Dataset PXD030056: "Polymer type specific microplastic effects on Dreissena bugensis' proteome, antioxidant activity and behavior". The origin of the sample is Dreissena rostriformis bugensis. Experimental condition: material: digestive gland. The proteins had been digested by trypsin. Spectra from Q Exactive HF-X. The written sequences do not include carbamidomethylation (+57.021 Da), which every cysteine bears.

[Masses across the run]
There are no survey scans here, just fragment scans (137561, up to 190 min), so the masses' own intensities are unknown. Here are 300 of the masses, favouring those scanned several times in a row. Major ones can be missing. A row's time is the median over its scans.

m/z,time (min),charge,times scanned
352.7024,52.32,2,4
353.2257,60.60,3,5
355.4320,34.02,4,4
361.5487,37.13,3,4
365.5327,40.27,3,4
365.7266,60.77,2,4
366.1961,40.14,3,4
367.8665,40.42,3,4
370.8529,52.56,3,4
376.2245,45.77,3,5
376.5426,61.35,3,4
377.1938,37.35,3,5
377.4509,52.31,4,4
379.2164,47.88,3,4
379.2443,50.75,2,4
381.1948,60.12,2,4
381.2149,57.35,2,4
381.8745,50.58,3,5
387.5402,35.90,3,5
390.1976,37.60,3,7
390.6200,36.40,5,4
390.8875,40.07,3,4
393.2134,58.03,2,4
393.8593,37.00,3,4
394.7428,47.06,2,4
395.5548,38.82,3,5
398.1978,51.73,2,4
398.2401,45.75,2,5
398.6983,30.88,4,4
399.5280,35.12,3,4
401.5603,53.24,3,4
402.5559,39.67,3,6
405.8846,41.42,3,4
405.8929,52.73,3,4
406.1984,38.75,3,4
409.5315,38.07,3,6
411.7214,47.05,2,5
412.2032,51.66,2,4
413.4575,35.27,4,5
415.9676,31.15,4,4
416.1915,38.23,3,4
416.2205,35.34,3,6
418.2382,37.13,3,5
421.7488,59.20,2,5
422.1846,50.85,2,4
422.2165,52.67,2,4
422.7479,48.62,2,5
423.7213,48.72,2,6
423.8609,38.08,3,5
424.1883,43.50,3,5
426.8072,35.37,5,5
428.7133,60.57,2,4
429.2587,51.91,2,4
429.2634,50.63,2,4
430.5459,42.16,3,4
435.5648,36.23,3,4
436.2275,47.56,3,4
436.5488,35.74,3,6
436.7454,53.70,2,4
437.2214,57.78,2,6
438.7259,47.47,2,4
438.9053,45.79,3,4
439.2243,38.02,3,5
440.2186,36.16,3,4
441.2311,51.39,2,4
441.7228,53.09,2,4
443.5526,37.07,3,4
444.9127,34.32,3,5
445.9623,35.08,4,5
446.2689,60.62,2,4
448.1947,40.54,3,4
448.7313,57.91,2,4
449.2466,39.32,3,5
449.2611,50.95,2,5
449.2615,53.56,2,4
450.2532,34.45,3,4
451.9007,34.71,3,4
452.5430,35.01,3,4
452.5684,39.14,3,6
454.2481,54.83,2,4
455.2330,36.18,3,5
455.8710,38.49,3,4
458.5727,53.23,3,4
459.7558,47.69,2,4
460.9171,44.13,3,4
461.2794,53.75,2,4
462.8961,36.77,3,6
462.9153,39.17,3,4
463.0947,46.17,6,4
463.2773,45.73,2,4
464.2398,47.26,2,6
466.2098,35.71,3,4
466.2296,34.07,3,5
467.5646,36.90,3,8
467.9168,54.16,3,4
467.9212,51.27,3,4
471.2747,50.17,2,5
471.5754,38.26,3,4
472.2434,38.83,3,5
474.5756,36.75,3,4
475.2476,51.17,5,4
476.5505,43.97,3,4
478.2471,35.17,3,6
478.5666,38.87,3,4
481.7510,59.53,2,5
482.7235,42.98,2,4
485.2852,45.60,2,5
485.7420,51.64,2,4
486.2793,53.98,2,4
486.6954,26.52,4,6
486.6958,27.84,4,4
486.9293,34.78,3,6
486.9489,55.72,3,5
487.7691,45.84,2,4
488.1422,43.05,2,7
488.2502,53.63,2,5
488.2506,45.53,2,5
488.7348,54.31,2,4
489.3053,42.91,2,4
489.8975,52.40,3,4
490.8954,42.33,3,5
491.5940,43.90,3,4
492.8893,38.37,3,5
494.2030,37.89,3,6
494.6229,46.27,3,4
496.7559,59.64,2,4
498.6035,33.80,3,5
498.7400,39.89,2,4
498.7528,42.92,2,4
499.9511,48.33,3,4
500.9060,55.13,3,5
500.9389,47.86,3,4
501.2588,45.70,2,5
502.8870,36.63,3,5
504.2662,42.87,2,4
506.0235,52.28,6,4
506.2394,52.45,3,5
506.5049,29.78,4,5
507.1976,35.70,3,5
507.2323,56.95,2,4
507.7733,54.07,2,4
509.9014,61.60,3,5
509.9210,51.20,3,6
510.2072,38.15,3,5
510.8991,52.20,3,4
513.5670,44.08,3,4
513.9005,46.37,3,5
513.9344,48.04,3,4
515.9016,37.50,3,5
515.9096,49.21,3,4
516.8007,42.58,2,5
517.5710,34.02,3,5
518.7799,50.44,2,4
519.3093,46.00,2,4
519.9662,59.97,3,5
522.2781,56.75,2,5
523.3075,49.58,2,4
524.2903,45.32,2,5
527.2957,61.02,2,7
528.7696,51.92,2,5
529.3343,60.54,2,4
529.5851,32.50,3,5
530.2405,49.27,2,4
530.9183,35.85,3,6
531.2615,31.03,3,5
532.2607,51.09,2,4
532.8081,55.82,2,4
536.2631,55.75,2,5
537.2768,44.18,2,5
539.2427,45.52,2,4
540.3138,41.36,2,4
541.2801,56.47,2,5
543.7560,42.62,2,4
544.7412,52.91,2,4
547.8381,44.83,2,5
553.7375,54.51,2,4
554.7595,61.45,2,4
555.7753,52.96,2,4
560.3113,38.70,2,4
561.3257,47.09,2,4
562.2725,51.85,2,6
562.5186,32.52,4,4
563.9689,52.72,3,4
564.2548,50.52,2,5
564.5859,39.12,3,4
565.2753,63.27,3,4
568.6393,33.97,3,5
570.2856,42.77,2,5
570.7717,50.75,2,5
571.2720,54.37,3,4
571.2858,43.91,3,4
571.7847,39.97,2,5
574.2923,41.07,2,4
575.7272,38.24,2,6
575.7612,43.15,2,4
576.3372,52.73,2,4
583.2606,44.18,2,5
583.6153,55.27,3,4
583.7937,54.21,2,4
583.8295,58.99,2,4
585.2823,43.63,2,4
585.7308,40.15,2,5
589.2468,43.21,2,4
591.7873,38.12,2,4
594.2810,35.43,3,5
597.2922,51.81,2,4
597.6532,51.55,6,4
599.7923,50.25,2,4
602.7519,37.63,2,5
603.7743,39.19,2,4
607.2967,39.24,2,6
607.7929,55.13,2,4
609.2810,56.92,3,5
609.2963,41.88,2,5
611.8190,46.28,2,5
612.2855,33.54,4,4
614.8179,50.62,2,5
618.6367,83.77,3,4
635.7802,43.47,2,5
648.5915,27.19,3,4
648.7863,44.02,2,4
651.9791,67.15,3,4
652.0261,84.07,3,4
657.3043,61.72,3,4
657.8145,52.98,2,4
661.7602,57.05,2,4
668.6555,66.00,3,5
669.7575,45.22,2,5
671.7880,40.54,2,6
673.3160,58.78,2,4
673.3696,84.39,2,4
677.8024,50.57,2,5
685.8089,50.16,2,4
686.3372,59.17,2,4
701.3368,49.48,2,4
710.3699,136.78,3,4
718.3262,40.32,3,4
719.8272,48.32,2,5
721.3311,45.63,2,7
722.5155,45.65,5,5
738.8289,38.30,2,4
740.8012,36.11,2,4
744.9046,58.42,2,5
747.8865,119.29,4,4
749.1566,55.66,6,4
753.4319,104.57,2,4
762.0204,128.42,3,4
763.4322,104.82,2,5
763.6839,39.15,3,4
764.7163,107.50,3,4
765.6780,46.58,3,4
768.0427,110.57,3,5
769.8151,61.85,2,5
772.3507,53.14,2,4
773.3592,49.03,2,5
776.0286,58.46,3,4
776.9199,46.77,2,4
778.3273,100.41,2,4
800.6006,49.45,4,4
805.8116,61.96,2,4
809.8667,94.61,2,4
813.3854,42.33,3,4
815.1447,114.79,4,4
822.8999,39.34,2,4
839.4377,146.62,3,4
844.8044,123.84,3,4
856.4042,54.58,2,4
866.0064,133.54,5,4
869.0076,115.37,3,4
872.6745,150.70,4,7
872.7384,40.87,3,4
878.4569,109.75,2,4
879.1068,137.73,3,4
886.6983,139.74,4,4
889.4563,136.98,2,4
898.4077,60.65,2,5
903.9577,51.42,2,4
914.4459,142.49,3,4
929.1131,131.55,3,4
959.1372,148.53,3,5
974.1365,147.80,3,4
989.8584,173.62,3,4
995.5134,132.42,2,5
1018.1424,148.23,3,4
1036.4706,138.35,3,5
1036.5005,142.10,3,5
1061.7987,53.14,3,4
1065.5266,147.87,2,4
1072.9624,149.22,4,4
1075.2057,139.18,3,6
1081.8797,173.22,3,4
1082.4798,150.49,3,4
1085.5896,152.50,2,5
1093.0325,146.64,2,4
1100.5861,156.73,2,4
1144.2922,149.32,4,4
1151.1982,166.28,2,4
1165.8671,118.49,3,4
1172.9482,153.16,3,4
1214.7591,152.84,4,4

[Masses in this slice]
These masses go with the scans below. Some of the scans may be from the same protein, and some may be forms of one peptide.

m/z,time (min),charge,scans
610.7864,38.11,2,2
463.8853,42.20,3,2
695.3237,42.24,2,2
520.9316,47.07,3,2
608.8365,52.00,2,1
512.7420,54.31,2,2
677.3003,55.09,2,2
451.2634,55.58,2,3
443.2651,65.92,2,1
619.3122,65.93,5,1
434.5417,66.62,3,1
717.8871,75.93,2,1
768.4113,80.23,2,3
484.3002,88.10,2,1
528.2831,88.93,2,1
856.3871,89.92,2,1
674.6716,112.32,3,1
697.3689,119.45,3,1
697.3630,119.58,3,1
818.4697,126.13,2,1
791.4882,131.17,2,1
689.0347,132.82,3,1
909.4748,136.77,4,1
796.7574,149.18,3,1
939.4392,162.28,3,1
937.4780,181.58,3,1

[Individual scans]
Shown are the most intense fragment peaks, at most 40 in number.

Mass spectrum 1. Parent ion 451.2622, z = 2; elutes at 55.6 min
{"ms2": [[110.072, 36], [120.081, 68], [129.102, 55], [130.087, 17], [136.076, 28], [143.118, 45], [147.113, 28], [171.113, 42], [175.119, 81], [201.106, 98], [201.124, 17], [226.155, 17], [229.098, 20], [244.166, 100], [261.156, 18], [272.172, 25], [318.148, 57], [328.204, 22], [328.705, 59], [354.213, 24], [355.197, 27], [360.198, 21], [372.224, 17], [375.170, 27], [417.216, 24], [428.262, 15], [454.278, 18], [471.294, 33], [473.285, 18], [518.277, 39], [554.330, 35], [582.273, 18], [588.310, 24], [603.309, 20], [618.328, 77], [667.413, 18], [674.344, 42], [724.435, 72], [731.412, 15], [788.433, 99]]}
Match: IGLM(ox)VQPK
How sure: 99%
Protein: Uncharacterized protein (DPMN_065167, A0A9D4HMV5, Dreissena polymorpha)
Annotated peaks:
129.102: y(1)-H2O
130.087: y(1)-NH3
143.118: a(2)
147.113: y(1)
171.113: b(2)
226.155: y(2)-H2O
244.166: y(2)
318.148: GLM(ox) internal
354.213: y(3)-H2O
355.197: y(3)-NH3
360.198: LM(ox)V internal
372.224: y(3)
375.170: M(ox)VQ internal
417.216: GLM(ox)V internal
471.294: y(4)
554.330: y(5)-CH4SO
618.328: y(5)
667.413: y(6)-CH4SO
724.435: y(7)-CH4SO
731.412: y(6)
788.433: y(7)

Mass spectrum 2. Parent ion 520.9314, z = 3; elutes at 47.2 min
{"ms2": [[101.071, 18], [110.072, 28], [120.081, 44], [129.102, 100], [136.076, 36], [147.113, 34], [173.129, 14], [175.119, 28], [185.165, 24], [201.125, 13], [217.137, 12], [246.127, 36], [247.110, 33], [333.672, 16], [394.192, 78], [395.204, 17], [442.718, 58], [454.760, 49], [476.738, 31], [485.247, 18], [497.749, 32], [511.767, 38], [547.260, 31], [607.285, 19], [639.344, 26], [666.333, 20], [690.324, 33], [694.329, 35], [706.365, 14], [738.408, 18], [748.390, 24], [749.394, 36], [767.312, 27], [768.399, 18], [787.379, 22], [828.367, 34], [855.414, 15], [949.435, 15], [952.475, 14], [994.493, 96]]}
Match: FRDQFVDKNYTK
How sure: 75%
Protein: J domain-containing protein (DPMN_061589, A0A9D4C7B0, Dreissena polymorpha), if the peptide is right
Annotated peaks:
101.071: immonium Q
120.081: immonium F
129.102: y(1)-H2O
136.076: immonium Y
147.113: y(1)
394.192: y(3)-NH3
547.260: b(4)
666.333: a(5)
694.329: b(5)
768.399: y(6)

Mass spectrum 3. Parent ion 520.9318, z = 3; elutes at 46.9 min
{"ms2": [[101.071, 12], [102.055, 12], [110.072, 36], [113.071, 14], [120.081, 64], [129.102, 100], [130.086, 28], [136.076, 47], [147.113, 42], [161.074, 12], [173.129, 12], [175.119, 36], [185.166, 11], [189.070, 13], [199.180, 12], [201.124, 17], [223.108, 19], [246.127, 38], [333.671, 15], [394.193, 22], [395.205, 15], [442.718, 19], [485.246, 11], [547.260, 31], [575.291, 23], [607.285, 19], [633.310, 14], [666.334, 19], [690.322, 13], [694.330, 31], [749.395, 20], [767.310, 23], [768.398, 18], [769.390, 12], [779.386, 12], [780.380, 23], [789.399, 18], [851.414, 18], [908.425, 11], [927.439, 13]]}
Match: FRDQFVDKNYTK
How sure: 90%
Protein: J domain-containing protein (DPMN_061589, A0A9D4C7B0, Dreissena polymorpha)
Annotated peaks:
101.071: immonium Q
120.081: immonium F
129.102: y(1)-H2O
130.086: y(1)-NH3
136.076: immonium Y
147.113: y(1)
394.193: y(3)-NH3
547.260: b(4)
666.334: a(5)
694.330: b(5)
908.425: b(7)

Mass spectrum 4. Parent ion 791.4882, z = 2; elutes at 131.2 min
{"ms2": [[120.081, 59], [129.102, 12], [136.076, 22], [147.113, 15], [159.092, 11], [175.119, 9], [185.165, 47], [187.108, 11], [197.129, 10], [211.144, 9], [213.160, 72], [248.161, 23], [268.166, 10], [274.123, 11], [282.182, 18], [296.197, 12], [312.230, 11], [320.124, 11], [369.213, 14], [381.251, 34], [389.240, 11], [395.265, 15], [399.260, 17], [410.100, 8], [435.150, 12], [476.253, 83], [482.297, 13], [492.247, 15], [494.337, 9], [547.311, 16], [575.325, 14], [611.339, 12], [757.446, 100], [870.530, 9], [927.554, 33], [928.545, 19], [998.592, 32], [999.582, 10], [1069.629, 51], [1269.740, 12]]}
Match: IVVSIAAGIPLSAIEK with an M+1 precursor
How sure: 99%
Protein: Pyrroline-5-carboxylate reductase (DPMN_182961, A0A9D4DHC7, Dreissena polymorpha)
Annotated peaks:
129.102: y(1)-H2O
147.113: y(1)
185.165: a(2)
187.108: VS internal
211.144: IP internal
213.160: b(2)
268.166: GIP internal
312.230: b(3)
369.213: PLSA internal
381.251: b(4)-H2O
389.240: y(3)
399.260: b(4)
482.297: PLSAI internal
494.337: b(5)-H2O
547.311: y(5)
611.339: PLSAIE internal
757.446: y(7)
870.530: y(8)
927.554: y(9)
998.592: y(10)
1069.629: y(11)
1269.740: y(13)

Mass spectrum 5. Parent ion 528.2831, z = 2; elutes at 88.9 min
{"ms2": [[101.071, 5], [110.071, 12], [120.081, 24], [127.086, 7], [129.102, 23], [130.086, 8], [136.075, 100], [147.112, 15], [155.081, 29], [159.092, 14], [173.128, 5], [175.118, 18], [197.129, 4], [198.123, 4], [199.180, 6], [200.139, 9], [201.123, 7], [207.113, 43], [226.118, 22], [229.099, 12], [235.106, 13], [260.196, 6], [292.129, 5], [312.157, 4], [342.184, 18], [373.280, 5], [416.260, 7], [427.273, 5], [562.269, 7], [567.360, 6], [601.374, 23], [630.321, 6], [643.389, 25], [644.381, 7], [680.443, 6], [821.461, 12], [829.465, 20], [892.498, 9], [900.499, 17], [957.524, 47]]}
Match: YAGYPMLIK
How sure: 99%
Protein: J domain-containing protein (DPMN_061589, A0A9D4C7B0, Dreissena polymorpha)
Annotated peaks:
129.102: y(1)-H2O
130.086: y(1)-NH3
136.075: immonium Y
147.112: y(1)
207.113: a(2)
235.106: b(2)
260.196: y(2)
292.129: b(3)
342.184: PML internal
373.280: y(3)
601.374: y(5)
821.461: y(7)
892.498: y(8)

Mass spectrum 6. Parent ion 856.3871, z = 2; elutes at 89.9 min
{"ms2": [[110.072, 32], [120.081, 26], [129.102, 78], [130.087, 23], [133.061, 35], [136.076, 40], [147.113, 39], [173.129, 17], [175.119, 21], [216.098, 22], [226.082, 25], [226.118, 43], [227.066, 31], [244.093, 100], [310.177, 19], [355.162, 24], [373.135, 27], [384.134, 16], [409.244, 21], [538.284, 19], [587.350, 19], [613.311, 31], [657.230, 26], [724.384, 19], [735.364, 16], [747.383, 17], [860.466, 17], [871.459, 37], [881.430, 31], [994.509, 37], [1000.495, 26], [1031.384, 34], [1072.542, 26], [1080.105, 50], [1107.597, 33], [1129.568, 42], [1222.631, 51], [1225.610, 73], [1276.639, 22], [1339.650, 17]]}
Match: DQENPQEFSVEYVK
How sure: 90%
Protein: J domain-containing protein (DPMN_061589, A0A9D4C7B0, Dreissena polymorpha)
Annotated peaks:
120.081: immonium F
129.102: y(1)-H2O
130.087: y(1)-NH3
136.076: immonium Y
147.113: y(1)
216.098: a(2)
226.082: b(2)-H2O
226.118: PQ internal
227.066: b(2)-NH3
244.093: b(2)
355.162: PQE internal
373.135: b(3)
409.244: y(3)
538.284: y(4)
613.311: y(10)²⁺
724.384: y(6)
871.459: y(7)
1000.495: y(8)
1225.610: y(10)
1339.650: y(11)

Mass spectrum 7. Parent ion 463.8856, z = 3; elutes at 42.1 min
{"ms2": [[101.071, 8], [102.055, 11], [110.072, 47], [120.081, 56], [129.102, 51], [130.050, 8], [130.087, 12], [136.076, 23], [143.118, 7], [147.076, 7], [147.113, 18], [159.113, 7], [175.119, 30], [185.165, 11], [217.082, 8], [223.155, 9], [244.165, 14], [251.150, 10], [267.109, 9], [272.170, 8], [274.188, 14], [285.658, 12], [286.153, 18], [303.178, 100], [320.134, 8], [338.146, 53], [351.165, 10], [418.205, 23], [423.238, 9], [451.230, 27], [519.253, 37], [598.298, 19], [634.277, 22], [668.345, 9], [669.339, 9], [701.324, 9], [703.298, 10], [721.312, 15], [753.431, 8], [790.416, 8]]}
Match: AEHIFASDTDQR
How sure: 99%
Protein: Pyrroline-5-carboxylate reductase (DPMN_182961, A0A9D4DHC7, Dreissena polymorpha)
Annotated peaks:
101.071: immonium Q
102.055: immonium E
110.072: immonium H
120.081: immonium F
175.119: y(1)
217.082: DT internal
223.155: HI-CO internal
251.150: HI internal
267.109: EH internal
286.153: y(2)-NH3
303.178: y(2)
320.134: b(3)-H2O
338.146: b(3)
418.205: y(3)
423.238: a(4)
451.230: b(4)
519.253: y(4)
598.298: b(5)
634.277: y(5)
669.339: b(6)
703.298: y(6)-H2O
721.312: y(6)

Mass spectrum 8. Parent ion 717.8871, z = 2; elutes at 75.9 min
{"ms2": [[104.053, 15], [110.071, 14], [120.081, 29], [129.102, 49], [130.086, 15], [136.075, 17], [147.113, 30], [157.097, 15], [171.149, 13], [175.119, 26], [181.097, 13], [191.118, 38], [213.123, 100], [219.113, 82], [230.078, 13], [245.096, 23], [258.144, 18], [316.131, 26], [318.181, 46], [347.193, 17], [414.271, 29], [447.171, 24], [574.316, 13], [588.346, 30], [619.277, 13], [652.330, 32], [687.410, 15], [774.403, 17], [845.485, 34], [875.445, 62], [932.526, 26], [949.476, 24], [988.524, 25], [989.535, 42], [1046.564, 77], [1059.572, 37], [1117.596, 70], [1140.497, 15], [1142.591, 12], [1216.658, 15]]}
Match: AFVAGGSGTVGSGIVR
How sure: 99%
Protein: Uncharacterized protein (DPMN_065167, A0A9D4HMV5, Dreissena polymorpha)
Annotated peaks:
120.081: immonium F
129.102: VG-CO internal
157.097: VG internal
175.119: y(1)
191.118: a(2)
219.113: b(2)
258.144: GTV internal
318.181: b(3)
588.346: y(6)
687.410: y(7)
845.485: y(9)
932.526: y(10)
989.535: y(11)
1046.564: y(12)
1117.596: y(13)
1216.658: y(14)

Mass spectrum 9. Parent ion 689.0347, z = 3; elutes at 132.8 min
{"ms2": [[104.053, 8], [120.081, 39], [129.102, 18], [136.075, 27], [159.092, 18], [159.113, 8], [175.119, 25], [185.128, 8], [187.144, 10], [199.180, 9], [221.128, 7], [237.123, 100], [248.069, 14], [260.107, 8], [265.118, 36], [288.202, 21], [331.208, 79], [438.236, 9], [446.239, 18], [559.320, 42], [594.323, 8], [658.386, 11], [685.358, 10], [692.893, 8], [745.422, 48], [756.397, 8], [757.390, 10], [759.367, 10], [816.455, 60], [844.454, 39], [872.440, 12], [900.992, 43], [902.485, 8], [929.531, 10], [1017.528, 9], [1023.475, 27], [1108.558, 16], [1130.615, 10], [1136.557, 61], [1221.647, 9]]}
Match: TYLSTDRDALIASVLDGVR
How sure: 99%
Protein: J domain-containing protein (DPMN_061589, A0A9D4C7B0, Dreissena polymorpha)
Annotated peaks:
136.075: immonium Y
175.119: y(1)
185.128: AL internal
237.123: a(2)
265.118: b(2)
331.208: y(3)
446.239: y(4)
559.320: y(5)
658.386: y(6)
692.893: y(13)²⁺
745.422: y(7)
816.455: y(8)
844.454: y(16)²⁺
900.992: y(17)²⁺
929.531: y(9)
1023.475: b(9)
1108.558: a(10)
1136.557: b(10)

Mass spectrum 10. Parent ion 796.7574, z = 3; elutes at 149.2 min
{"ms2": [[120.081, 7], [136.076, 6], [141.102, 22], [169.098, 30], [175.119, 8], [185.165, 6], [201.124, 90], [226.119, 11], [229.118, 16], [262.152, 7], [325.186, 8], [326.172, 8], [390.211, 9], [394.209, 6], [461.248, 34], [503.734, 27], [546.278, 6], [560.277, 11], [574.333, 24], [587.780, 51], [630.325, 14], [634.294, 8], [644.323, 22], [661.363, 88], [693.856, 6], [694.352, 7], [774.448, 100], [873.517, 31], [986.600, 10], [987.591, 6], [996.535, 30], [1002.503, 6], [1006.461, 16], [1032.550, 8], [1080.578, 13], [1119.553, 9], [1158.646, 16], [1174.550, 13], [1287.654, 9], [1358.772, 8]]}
Match: none found

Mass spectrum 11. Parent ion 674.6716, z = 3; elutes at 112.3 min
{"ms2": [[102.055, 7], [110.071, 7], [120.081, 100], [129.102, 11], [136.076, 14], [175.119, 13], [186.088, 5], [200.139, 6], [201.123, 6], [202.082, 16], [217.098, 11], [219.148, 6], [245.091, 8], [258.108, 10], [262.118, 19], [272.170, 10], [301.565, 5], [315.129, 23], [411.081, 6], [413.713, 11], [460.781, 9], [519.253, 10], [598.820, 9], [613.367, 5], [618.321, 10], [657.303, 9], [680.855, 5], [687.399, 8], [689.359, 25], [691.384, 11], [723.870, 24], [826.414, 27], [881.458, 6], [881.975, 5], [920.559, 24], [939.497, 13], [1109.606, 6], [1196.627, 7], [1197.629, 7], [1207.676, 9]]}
Match: FNSNISYSGLLHAVTQDR
How sure: 99%
Protein: J domain-containing protein (DPMN_061589, A0A9D4C7B0, Dreissena polymorpha)
Annotated peaks:
110.071: immonium H
120.081: immonium F
136.076: immonium Y
175.119: y(1)
201.123: IS internal
202.082: NS internal
245.091: b(2)-NH3
262.118: b(2)
413.713: y(7)²⁺
519.253: y(4)
598.820: y(11)²⁺
618.321: y(5)
689.359: y(6)
723.870: y(13)²⁺
826.414: y(7)
939.497: y(8)
1109.606: y(10)
1196.627: y(11)
1197.629: y(11) iso1

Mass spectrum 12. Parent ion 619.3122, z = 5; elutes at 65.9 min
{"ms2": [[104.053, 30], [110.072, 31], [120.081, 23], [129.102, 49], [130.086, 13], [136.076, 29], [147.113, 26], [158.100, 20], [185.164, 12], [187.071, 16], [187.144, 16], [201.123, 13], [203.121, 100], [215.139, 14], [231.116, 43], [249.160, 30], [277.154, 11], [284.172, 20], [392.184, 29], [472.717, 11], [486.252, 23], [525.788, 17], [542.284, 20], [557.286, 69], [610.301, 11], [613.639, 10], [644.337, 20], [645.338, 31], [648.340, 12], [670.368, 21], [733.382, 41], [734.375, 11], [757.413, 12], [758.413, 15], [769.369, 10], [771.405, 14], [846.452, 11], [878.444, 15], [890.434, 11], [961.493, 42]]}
Match: MVLETGKHPGELKDQVCSPGGTTIAAMHK
How sure: 90%
Protein: Pyrroline-5-carboxylate reductase (DPMN_182961, A0A9D4DHC7, Dreissena polymorpha)
Annotated peaks:
104.053: immonium M
110.072: immonium H
129.102: y(1)-H2O
130.086: y(1)-NH3
147.113: y(1)
187.071: GE internal
187.144: TI-CO internal
203.121: a(2)
215.139: TI internal
231.116: b(2)
284.172: y(2)
486.252: y(4)
542.284: y(11)²⁺
557.286: y(5)
670.368: y(6)

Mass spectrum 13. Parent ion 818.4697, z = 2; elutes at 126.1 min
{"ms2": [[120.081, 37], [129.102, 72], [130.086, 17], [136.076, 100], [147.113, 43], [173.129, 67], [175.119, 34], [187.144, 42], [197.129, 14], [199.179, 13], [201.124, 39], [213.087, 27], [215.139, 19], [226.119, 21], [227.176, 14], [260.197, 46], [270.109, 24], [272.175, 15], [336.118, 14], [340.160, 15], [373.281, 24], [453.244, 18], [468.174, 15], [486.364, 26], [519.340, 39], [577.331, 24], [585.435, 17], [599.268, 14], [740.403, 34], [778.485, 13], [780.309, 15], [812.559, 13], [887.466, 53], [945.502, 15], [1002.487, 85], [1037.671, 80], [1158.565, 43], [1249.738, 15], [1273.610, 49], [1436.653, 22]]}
Match: ITDGPDPQNIVLILK
How sure: 99%
Protein: J domain-containing protein (DPMN_061589, A0A9D4C7B0, Dreissena polymorpha)
Annotated peaks:
129.102: y(1)-H2O
130.086: y(1)-NH3
147.113: y(1)
187.144: a(2)
197.129: b(2)-H2O
215.139: b(2)
260.197: y(2)
270.109: DGP internal
340.160: PQN internal
373.281: y(3)
453.244: PQNI internal
486.364: y(4)
519.340: y(9)²⁺
585.435: y(5)
599.268: b(6)
812.559: y(7)
1037.671: y(9)

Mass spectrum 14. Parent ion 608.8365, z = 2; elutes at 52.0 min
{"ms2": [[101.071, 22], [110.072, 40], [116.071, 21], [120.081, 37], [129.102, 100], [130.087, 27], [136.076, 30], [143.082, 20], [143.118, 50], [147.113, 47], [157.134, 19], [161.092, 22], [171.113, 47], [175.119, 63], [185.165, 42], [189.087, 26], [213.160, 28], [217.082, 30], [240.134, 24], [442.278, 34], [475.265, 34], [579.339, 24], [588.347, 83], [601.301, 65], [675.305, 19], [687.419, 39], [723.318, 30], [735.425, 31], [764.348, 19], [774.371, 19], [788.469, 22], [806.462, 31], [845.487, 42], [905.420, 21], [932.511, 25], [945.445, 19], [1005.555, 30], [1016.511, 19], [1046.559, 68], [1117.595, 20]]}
Compared with scan 8, this peptide measures about 218.10 Da lighter. Shared peaks include scan 8's y(1), y(6), y(7), y(9), y(10), y(12) and y(13).
Match: VAGGSGTVGSGIVR
How sure: 99%
Protein: Uncharacterized protein (DPMN_065167, A0A9D4HMV5, Dreissena polymorpha)
Annotated peaks:
143.118: a(2)
171.113: b(2)
175.119: y(1)
588.347: y(6)
687.419: y(7)
788.469: y(8)
845.487: y(9)
932.511: y(10)
1046.559: y(12)
1117.595: y(13)

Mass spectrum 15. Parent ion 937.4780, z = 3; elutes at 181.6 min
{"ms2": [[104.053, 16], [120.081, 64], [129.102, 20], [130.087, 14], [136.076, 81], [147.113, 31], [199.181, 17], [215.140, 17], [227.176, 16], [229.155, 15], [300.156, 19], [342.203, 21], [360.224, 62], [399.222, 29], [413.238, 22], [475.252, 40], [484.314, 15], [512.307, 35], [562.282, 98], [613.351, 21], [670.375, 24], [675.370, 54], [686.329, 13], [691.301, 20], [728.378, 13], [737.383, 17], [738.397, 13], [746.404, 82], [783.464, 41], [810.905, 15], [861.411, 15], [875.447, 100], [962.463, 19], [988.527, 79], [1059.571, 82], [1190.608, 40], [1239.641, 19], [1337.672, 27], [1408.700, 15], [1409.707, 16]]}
Match: LLDAVTGLSGSGPAYAFMAIEALSDGGVK
How sure: 99%
Protein: Pyrroline-5-carboxylate reductase (DPMN_182961, A0A9D4DHC7, Dreissena polymorpha)
Annotated peaks:
104.053: immonium M
120.081: immonium F
129.102: y(1)-H2O
130.087: y(1)-NH3
136.076: immonium Y
147.113: y(1)
199.181: a(2)
227.176: b(2)
229.155: y(2)-NH3
300.156: LDA internal
342.203: b(3)
360.224: y(4)
399.222: LDAV internal
413.238: b(4)
475.252: y(5)
484.314: a(5)
512.307: b(5)
562.282: y(6)
613.351: b(6)
670.375: b(7)
675.370: y(7)
746.404: y(8)
783.464: b(8)
875.447: y(9)
962.463: y(20)-NH3²⁺
988.527: y(10)
1059.571: y(11)
1190.608: y(12)
1239.641: b(14)
1337.672: y(13)
1408.700: y(14)
1409.707: y(14) iso1

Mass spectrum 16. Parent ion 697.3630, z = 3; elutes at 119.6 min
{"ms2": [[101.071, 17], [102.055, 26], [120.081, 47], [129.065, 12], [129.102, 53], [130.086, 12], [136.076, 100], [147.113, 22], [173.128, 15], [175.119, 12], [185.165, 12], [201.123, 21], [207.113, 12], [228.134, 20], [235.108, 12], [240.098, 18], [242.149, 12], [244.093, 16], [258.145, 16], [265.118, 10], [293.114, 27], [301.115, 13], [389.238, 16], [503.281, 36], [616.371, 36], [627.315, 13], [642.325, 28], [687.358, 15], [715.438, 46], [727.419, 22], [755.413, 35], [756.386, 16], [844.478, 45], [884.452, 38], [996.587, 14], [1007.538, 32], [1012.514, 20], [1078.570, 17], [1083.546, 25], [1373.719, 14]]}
Match: KPPTMSIEQAYEVLNLEK
How sure: 99%
Protein: J domain-containing protein (DPMN_061589, A0A9D4C7B0, Dreissena polymorpha)
Annotated peaks:
101.071: immonium Q
102.055: immonium E
129.102: y(1)-H2O
130.086: y(1)-NH3
136.076: immonium Y
147.113: y(1)
173.128: SI-CO internal
201.123: SI internal
207.113: AY-CO internal
228.134: LN internal
235.108: AY internal
258.145: y(2)-H2O
265.118: YE-CO internal
293.114: YE internal
389.238: y(3)
503.281: y(4)
616.371: y(5)
627.315: PPTMSI internal
642.325: b(6)
715.438: y(6)
727.419: a(7)
755.413: b(7)
844.478: y(7)
884.452: b(8)
1007.538: y(8)
1012.514: b(9)
1078.570: y(9)
1083.546: b(10)

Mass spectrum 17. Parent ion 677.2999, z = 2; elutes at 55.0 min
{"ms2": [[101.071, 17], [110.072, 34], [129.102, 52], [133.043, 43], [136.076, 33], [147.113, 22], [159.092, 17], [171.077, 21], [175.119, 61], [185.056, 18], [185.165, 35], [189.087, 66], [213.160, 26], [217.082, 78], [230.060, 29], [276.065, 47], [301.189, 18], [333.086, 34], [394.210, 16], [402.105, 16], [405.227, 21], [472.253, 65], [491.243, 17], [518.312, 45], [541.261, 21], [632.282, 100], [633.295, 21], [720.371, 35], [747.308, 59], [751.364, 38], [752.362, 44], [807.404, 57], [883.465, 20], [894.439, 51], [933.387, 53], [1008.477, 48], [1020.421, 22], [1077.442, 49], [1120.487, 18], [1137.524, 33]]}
Match: SEENSSSDLMVR
How sure: 99%
Protein: J domain-containing protein (DPMN_061589, A0A9D4C7B0, Dreissena polymorpha)
Annotated peaks:
175.119: y(1)
189.087: a(2)
217.082: b(2)
405.227: y(3)
518.312: y(4)
720.371: y(6)
807.404: y(7)
894.439: y(8)
1008.477: y(9)
1120.487: y(10)-NH3
1137.524: y(10)

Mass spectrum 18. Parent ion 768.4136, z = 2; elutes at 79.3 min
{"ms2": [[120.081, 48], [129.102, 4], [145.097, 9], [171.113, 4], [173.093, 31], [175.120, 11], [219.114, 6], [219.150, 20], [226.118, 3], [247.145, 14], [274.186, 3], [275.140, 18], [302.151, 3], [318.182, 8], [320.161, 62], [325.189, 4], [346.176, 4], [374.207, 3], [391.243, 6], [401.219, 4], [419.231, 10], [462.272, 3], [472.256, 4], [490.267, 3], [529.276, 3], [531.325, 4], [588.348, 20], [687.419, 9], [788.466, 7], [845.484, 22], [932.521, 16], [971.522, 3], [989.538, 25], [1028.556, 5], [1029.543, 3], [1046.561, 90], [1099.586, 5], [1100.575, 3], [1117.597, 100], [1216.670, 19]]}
Relative to scan 8, the neutral mass is about 101.05 Da heavier. Shared peaks include that scan's y(6), y(7), y(9), y(10), y(11), y(12), y(13) and y(14). Moved by the same mass: that scan's b(2) to 320.161 (b(3) here), b(3) to 419.231 (b(4) here).
Match: TAFVAGGSGTVGSGIVR
How sure: 99%
Protein: Uncharacterized protein (DPMN_065167, A0A9D4HMV5, Dreissena polymorpha)
Annotated peaks:
120.081: immonium F
145.097: a(2)
171.113: VA internal
173.093: b(2)
175.120: y(1)
219.114: AF internal
219.150: FV-CO internal
247.145: FV internal
274.186: y(2)
302.151: b(3)-H2O
318.182: AFV internal
320.161: b(3)
401.219: b(4)-H2O
419.231: b(4)
462.272: a(5)
472.256: b(5)-H2O
490.267: b(5)
529.276: b(6)-H2O
531.325: y(5)
588.348: y(6)
687.419: y(7)
788.466: y(8)
845.484: y(9)
932.521: y(10)
971.522: y(11)-H2O
989.538: y(11)
1028.556: y(12)-H2O
1029.543: y(12)-NH3
1046.561: y(12)
1099.586: y(13)-H2O
1100.575: y(13)-NH3
1117.597: y(13)
1216.670: y(14)

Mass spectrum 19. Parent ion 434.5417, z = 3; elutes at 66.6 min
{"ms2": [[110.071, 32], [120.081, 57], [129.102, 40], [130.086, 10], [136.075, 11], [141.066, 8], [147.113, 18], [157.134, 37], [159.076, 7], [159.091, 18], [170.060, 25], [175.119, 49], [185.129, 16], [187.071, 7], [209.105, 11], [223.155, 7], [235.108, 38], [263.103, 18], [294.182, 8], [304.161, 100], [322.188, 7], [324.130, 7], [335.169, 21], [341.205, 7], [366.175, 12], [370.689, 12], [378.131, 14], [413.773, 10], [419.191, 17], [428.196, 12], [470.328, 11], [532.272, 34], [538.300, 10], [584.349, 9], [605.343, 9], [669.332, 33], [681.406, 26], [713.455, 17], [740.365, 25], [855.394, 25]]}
Match: VAEFDAHIDER
How sure: 99%
Protein: Uncharacterized protein (DPMN_065167, A0A9D4HMV5, Dreissena polymorpha)
Annotated peaks:
110.071: immonium H
120.081: immonium F
159.076: DA-CO internal
175.119: y(1)
187.071: DA internal
209.105: AH internal
235.108: FD-CO internal
263.103: FD internal
304.161: y(2)
322.188: AHI internal
324.130: DAH internal
335.169: y(5)²⁺
366.175: HID internal
370.689: y(6)²⁺
419.191: y(3)
428.196: y(7)²⁺
532.272: y(4)
669.332: y(5)
740.365: y(6)
855.394: y(7)

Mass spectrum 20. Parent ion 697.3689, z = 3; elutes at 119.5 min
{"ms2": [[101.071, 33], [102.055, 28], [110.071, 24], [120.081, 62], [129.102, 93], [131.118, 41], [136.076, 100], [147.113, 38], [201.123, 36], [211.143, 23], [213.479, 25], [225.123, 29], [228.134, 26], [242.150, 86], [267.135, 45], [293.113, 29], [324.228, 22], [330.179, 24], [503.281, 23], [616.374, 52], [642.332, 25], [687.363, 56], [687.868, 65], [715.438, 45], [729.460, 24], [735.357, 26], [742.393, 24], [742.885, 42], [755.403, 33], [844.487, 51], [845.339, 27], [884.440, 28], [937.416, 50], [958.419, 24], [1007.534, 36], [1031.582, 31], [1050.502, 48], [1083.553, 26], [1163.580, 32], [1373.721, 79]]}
The same precursor as scan 16 and at about the same time. Recurring here: scan 16's b(8), b(10), y(1), y(4), y(5), y(6), y(7) and y(8).
Match: KPPTMSIEQAYEVLNLEK
How sure: 99%
Protein: J domain-containing protein (DPMN_061589, A0A9D4C7B0, Dreissena polymorpha)
Annotated peaks:
101.071: immonium Q
102.055: immonium E
129.102: y(1)-H2O
136.076: immonium Y
147.113: y(1)
503.281: y(4)
616.374: y(5)
642.332: b(6)
715.438: y(6)
755.403: b(7)
844.487: y(7)
884.440: b(8)
1007.534: y(8)
1083.553: b(10)

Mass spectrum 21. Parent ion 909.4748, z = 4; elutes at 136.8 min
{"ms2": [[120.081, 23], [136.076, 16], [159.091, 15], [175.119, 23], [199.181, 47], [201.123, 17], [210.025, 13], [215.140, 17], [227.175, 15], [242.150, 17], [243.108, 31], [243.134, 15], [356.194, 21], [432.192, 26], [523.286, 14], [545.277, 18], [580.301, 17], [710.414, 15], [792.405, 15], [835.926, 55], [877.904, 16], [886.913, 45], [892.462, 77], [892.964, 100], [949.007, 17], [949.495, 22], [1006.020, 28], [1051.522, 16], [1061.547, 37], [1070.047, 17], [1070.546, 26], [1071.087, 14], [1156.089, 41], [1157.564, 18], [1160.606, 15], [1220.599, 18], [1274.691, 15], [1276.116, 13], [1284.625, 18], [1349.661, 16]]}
Match: LINGALAGLLEQEGDQNIISNENLEGQFHALRR with an M+2 precursor
How sure: 75%
Alternatives: LIN(deam)GALAGLLEQEGDQNIISNENLEGQFHALRR with an M+1 precursor (15%)
A deamidated peptide is hard to tell from a heavier isotope of the unmodified one.
Protein: J domain-containing protein (DPMN_061589, A0A9D4C7B0, Dreissena polymorpha)
Annotated peaks, assuming the first:
120.081: immonium F
175.119: y(1)
199.181: a(2)
201.123: IS internal
215.140: LE-CO internal
227.175: b(2)
242.150: GAL internal
243.108: QN internal
243.134: LE internal
356.194: QNI internal
710.414: b(8)
792.405: y(13)²⁺
835.926: y(14)²⁺
892.462: y(15)²⁺
892.964: y(15)²⁺ iso1
949.007: y(16)²⁺
1006.020: y(17)²⁺
1061.547: y(18)-NH3²⁺
1070.047: y(18)²⁺
1070.546: y(18)²⁺ iso1
1156.089: y(20)²⁺
1220.599: y(21)²⁺
1276.116: y(22)-NH3²⁺
1284.625: y(22)²⁺

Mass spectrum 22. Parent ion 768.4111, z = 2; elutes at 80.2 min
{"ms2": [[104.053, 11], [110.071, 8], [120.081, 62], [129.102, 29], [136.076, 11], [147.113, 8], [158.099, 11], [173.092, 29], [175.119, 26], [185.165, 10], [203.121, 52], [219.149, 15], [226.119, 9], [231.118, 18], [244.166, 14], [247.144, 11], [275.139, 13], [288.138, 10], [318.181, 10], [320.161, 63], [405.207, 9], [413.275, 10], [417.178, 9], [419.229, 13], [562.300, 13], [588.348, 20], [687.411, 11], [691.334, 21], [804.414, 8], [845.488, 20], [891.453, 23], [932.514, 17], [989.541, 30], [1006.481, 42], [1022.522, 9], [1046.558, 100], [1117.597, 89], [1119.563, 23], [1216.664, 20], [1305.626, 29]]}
Same precursor as scan 18. The peaks in common include that scan's y(6), y(7), y(9), y(10), y(11), y(12), y(13) and y(14).
Match: TAFVAGGSGTVGSGIVR
How sure: 99%
Protein: Uncharacterized protein (DPMN_065167, A0A9D4HMV5, Dreissena polymorpha)
Annotated peaks:
120.081: immonium F
173.092: b(2)
175.119: y(1)
219.149: FV-CO internal
247.144: FV internal
318.181: AFV internal
320.161: b(3)
419.229: b(4)
588.348: y(6)
687.411: y(7)
845.488: y(9)
932.514: y(10)
989.541: y(11)
1046.558: y(12)
1117.597: y(13)
1216.664: y(14)

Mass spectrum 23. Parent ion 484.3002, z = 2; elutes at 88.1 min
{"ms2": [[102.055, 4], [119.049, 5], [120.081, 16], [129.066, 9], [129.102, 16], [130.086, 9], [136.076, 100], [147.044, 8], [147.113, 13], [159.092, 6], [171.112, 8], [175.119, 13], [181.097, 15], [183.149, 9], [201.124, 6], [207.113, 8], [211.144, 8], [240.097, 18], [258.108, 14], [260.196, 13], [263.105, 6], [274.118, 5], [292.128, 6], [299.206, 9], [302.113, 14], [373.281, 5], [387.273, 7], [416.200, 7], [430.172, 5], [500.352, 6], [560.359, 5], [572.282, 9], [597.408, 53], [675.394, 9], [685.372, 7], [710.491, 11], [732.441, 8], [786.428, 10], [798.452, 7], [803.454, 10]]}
Match: EQLPIVLR
How sure: 99%
Protein: J domain-containing protein (DPMN_061589, A0A9D4C7B0, Dreissena polymorpha)
Annotated peaks:
102.055: a(1)
175.119: y(1)
240.097: b(2)-H2O
258.108: b(2)
299.206: y(5)²⁺
387.273: y(3)
500.352: y(4)
597.408: y(5)
710.491: y(6)

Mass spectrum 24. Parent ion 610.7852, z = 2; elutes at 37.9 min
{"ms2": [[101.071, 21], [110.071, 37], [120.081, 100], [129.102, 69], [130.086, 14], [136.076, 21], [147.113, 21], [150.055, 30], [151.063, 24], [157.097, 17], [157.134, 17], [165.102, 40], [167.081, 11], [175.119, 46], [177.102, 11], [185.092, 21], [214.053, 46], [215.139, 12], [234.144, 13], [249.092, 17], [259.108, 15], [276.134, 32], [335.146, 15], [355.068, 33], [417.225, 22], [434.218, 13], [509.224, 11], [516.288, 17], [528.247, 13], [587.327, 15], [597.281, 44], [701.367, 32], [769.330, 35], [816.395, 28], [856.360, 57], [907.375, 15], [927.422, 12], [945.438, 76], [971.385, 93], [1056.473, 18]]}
Match: FQEDNAVNQR
How sure: 99%
Protein: Cadherin (DPMN_007529, A0A9D4MXI7, Dreissena polymorpha)
Annotated peaks:
101.071: immonium Q
120.081: immonium F
175.119: y(1)
259.108: b(2)-NH3
276.134: b(2)
417.225: y(3)
516.288: y(4)
528.247: y(9)-H2O²⁺
587.327: y(5)
701.367: y(6)
816.395: y(7)
927.422: y(8)-H2O
945.438: y(8)
1056.473: y(9)-NH3

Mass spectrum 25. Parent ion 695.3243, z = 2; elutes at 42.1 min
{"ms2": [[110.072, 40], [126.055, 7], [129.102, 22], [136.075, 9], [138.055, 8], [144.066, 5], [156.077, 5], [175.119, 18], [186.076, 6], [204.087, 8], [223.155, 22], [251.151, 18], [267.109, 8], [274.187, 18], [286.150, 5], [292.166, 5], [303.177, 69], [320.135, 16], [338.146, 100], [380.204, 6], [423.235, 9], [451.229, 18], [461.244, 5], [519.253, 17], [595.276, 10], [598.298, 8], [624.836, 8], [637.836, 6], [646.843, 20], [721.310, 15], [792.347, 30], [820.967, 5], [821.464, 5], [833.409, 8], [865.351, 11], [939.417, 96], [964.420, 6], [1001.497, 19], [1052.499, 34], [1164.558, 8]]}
The same neutral mass as scan 7, in a different charge state and at about the same time. Shared peaks include scan 7's b(3), b(4), b(5), y(1), y(2), y(4) and y(6).
Match: AEHIFASDTDQR
How sure: 99%
Protein: Pyrroline-5-carboxylate reductase (DPMN_182961, A0A9D4DHC7, Dreissena polymorpha)
Annotated peaks:
110.072: immonium H
175.119: y(1)
223.155: HI-CO internal
251.151: HI internal
267.109: EH internal
286.150: y(2)-NH3
303.177: y(2)
320.135: b(3)-H2O
338.146: b(3)
423.235: a(4)
451.229: b(4)
519.253: y(4)
598.298: b(5)
721.310: y(6)
792.347: y(7)
939.417: y(8)
1052.499: y(9)

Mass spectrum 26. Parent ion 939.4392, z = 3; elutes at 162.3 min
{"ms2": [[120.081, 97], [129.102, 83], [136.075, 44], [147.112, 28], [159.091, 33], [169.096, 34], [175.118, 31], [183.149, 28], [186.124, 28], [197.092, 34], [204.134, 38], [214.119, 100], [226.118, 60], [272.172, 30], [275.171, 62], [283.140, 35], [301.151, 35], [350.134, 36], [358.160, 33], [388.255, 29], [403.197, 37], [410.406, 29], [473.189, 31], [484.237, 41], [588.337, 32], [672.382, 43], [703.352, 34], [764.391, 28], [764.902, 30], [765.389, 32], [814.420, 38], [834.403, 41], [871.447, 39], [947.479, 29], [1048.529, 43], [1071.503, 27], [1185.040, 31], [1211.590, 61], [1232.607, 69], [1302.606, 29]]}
Match: VNSFDLDEIDDDKVYTLMDEALAGK
How sure: 99%
Protein: Cadherin (DPMN_007529, A0A9D4MXI7, Dreissena polymorpha)
Annotated peaks:
120.081: immonium F
129.102: y(1)-H2O
136.075: immonium Y
147.112: y(1)
186.124: a(2)
197.092: b(2)-NH3
204.134: y(2)
214.119: b(2)
275.171: y(3)
283.140: b(3)-H2O
301.151: b(3)
350.134: SFD internal
358.160: LDE internal
388.255: y(4)
473.189: DLDE internal
588.337: y(6)
703.352: y(7)
834.403: y(8)
947.479: y(9)
1048.529: y(10)
1185.040: y(21)²⁺
1211.590: y(11)

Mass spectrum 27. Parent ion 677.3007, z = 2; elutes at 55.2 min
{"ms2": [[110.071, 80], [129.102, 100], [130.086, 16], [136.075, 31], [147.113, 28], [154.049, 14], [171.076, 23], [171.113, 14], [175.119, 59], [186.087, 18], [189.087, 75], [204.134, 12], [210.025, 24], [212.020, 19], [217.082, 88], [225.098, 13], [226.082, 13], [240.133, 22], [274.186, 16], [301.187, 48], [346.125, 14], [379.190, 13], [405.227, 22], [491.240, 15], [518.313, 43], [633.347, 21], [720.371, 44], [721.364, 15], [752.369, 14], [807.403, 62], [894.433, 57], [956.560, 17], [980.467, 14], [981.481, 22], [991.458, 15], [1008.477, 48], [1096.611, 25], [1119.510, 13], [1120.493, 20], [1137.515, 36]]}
The same precursor as scan 17 and at about the same time. Shared peaks include scan 17's y(1), y(3), y(4), y(6), y(7), y(8), y(9) and y(10).
Match: SEENSSSDLMVR
How sure: 99%
Protein: J domain-containing protein (DPMN_061589, A0A9D4C7B0, Dreissena polymorpha)
Annotated peaks:
175.119: y(1)
189.087: a(2)
217.082: b(2)
274.186: y(2)
346.125: b(3)
405.227: y(3)
518.313: y(4)
720.371: y(6)
807.403: y(7)
894.433: y(8)
991.458: y(9)-NH3
1008.477: y(9)
1119.510: y(10)-H2O
1120.493: y(10)-NH3
1137.515: y(10)

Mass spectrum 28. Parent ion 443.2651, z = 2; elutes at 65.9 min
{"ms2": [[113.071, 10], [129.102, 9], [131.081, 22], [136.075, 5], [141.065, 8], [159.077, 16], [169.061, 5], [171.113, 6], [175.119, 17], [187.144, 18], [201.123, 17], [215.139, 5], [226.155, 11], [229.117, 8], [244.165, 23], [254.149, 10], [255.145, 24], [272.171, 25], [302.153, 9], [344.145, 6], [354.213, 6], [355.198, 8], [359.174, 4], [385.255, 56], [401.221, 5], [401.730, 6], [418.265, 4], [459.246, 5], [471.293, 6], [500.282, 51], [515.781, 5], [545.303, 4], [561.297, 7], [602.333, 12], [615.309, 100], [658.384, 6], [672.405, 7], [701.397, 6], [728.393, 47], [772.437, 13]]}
Relative to scan 1, this peptide measures about 15.99 Da lighter. The peaks in common include scan 1's b(2), y(2) and y(4). Shifted by that mass: that scan's y(5) to 602.333, y(7) to 772.437.
Match: IGLMVQPK
How sure: 90%
Protein: Uncharacterized protein (DPMN_065167, A0A9D4HMV5, Dreissena polymorpha)
Annotated peaks:
129.102: y(1)-H2O
171.113: b(2)
226.155: y(2)-H2O
244.165: y(2)
354.213: y(3)-H2O
355.198: y(3)-NH3
471.293: y(4)
602.333: y(5)
772.437: y(7)

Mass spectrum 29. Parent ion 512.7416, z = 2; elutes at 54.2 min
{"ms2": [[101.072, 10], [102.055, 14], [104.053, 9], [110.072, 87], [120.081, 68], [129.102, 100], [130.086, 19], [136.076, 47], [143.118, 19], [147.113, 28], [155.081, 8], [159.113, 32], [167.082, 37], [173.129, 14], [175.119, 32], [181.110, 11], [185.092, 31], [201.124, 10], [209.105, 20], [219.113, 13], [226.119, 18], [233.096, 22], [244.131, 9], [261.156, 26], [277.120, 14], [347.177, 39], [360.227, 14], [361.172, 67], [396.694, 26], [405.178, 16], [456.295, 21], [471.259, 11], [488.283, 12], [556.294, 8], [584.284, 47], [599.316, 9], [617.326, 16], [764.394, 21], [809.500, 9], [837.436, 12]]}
Match: EMFEQVNK
How sure: 98%
Protein: J domain-containing protein (DPMN_061589, A0A9D4C7B0, Dreissena polymorpha)
Annotated peaks:
101.072: immonium Q
102.055: a(1)
104.053: immonium M
120.081: immonium F
129.102: y(1)-H2O
130.086: y(1)-NH3
147.113: y(1)
233.096: a(2)
244.131: y(2)-NH3
261.156: y(2)
360.227: y(3)
405.178: FEQ internal
471.259: y(4)-NH3
488.283: y(4)
599.316: y(5)-H2O
617.326: y(5)
764.394: y(6)

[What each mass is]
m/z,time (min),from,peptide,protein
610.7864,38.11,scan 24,FQEDNAVNQR,Cadherin (A0A9D4MXI7)
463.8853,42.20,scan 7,AEHIFASDTDQR,Pyrroline-5-carboxylate reductase (A0A9D4DHC7)
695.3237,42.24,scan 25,AEHIFASDTDQR,Pyrroline-5-carboxylate reductase (A0A9D4DHC7)
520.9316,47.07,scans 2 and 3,FRDQFVDKNYTK,J domain-containing protein (A0A9D4C7B0)
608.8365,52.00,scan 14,VAGGSGTVGSGIVR,Uncharacterized protein (A0A9D4HMV5)
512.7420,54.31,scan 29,EMFEQVNK,J domain-containing protein (A0A9D4C7B0)
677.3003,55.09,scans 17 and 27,SEENSSSDLMVR,J domain-containing protein (A0A9D4C7B0)
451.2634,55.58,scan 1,IGLM(ox)VQPK,Uncharacterized protein (A0A9D4HMV5)
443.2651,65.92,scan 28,IGLMVQPK,Uncharacterized protein (A0A9D4HMV5)
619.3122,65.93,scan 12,MVLETGKHPGELKDQVCSPGGTTIAAMHK,Pyrroline-5-carboxylate reductase (A0A9D4DHC7)
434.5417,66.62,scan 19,VAEFDAHIDER,Uncharacterized protein (A0A9D4HMV5)
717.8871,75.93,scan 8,AFVAGGSGTVGSGIVR,Uncharacterized protein (A0A9D4HMV5)
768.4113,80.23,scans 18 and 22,TAFVAGGSGTVGSGIVR,Uncharacterized protein (A0A9D4HMV5)
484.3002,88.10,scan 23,EQLPIVLR,J domain-containing protein (A0A9D4C7B0)
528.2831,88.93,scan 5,YAGYPMLIK,J domain-containing protein (A0A9D4C7B0)
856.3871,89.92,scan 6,DQENPQEFSVEYVK,J domain-containing protein (A0A9D4C7B0)
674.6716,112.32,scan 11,FNSNISYSGLLHAVTQDR,J domain-containing protein (A0A9D4C7B0)
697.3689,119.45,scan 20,KPPTMSIEQAYEVLNLEK,J domain-containing protein (A0A9D4C7B0)
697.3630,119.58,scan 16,KPPTMSIEQAYEVLNLEK,J domain-containing protein (A0A9D4C7B0)
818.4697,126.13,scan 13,ITDGPDPQNIVLILK,J domain-containing protein (A0A9D4C7B0)
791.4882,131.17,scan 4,IVVSIAAGIPLSAIEK with an M+1 precursor,Pyrroline-5-carboxylate reductase (A0A9D4DHC7)
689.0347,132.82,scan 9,TYLSTDRDALIASVLDGVR,J domain-containing protein (A0A9D4C7B0)
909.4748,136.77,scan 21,LINGALAGLLEQEGDQNIISNENLEGQFHALRR with an M+2 precursor (uncertain),J domain-containing protein (A0A9D4C7B0)
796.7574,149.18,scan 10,unknown,-
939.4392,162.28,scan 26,VNSFDLDEIDDDKVYTLMDEALAGK,Cadherin (A0A9D4MXI7)
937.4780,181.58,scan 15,LLDAVTGLSGSGPAYAFMAIEALSDGGVK,Pyrroline-5-carboxylate reductase (A0A9D4DHC7)

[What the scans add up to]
- Scans 1, 8, 14, 18, 19, 22 and 28: 5 peptides of Uncharacterized protein (DPMN_065167, A0A9D4HMV5, Dreissena polymorpha). These scans cover residues 7-23, 104-114 and 186-193 of its 245 residues.
- Scans 3, 5, 6, 9, 11, 13, 16, 17, 20, 21, 23, 27 and 29: 11 peptides of J domain-containing protein (DPMN_061589, A0A9D4C7B0, Dreissena polymorpha). These scans cover residues 123-134, 309-322, 327-345, 400-417, 426-458, 751-758, 1208-1219, 1347-1364, 1395-1402, 1413-1427 and 1445-1453 of its 1500 residues. Scan 2 may belong here too.
- Scans 4, 7, 12, 15 and 25: 4 peptides of Pyrroline-5-carboxylate reductase (DPMN_182961, A0A9D4DHC7, Dreissena polymorpha). These scans cover residues 39-50, 102-117, 174-202 and 224-252 of its 282 residues.
- Scans 24 and 26: 2 peptides of Cadherin (DPMN_007529, A0A9D4MXI7, Dreissena polymorpha). These scans cover residues 409-418 and 1874-1898 of its 2663 residues.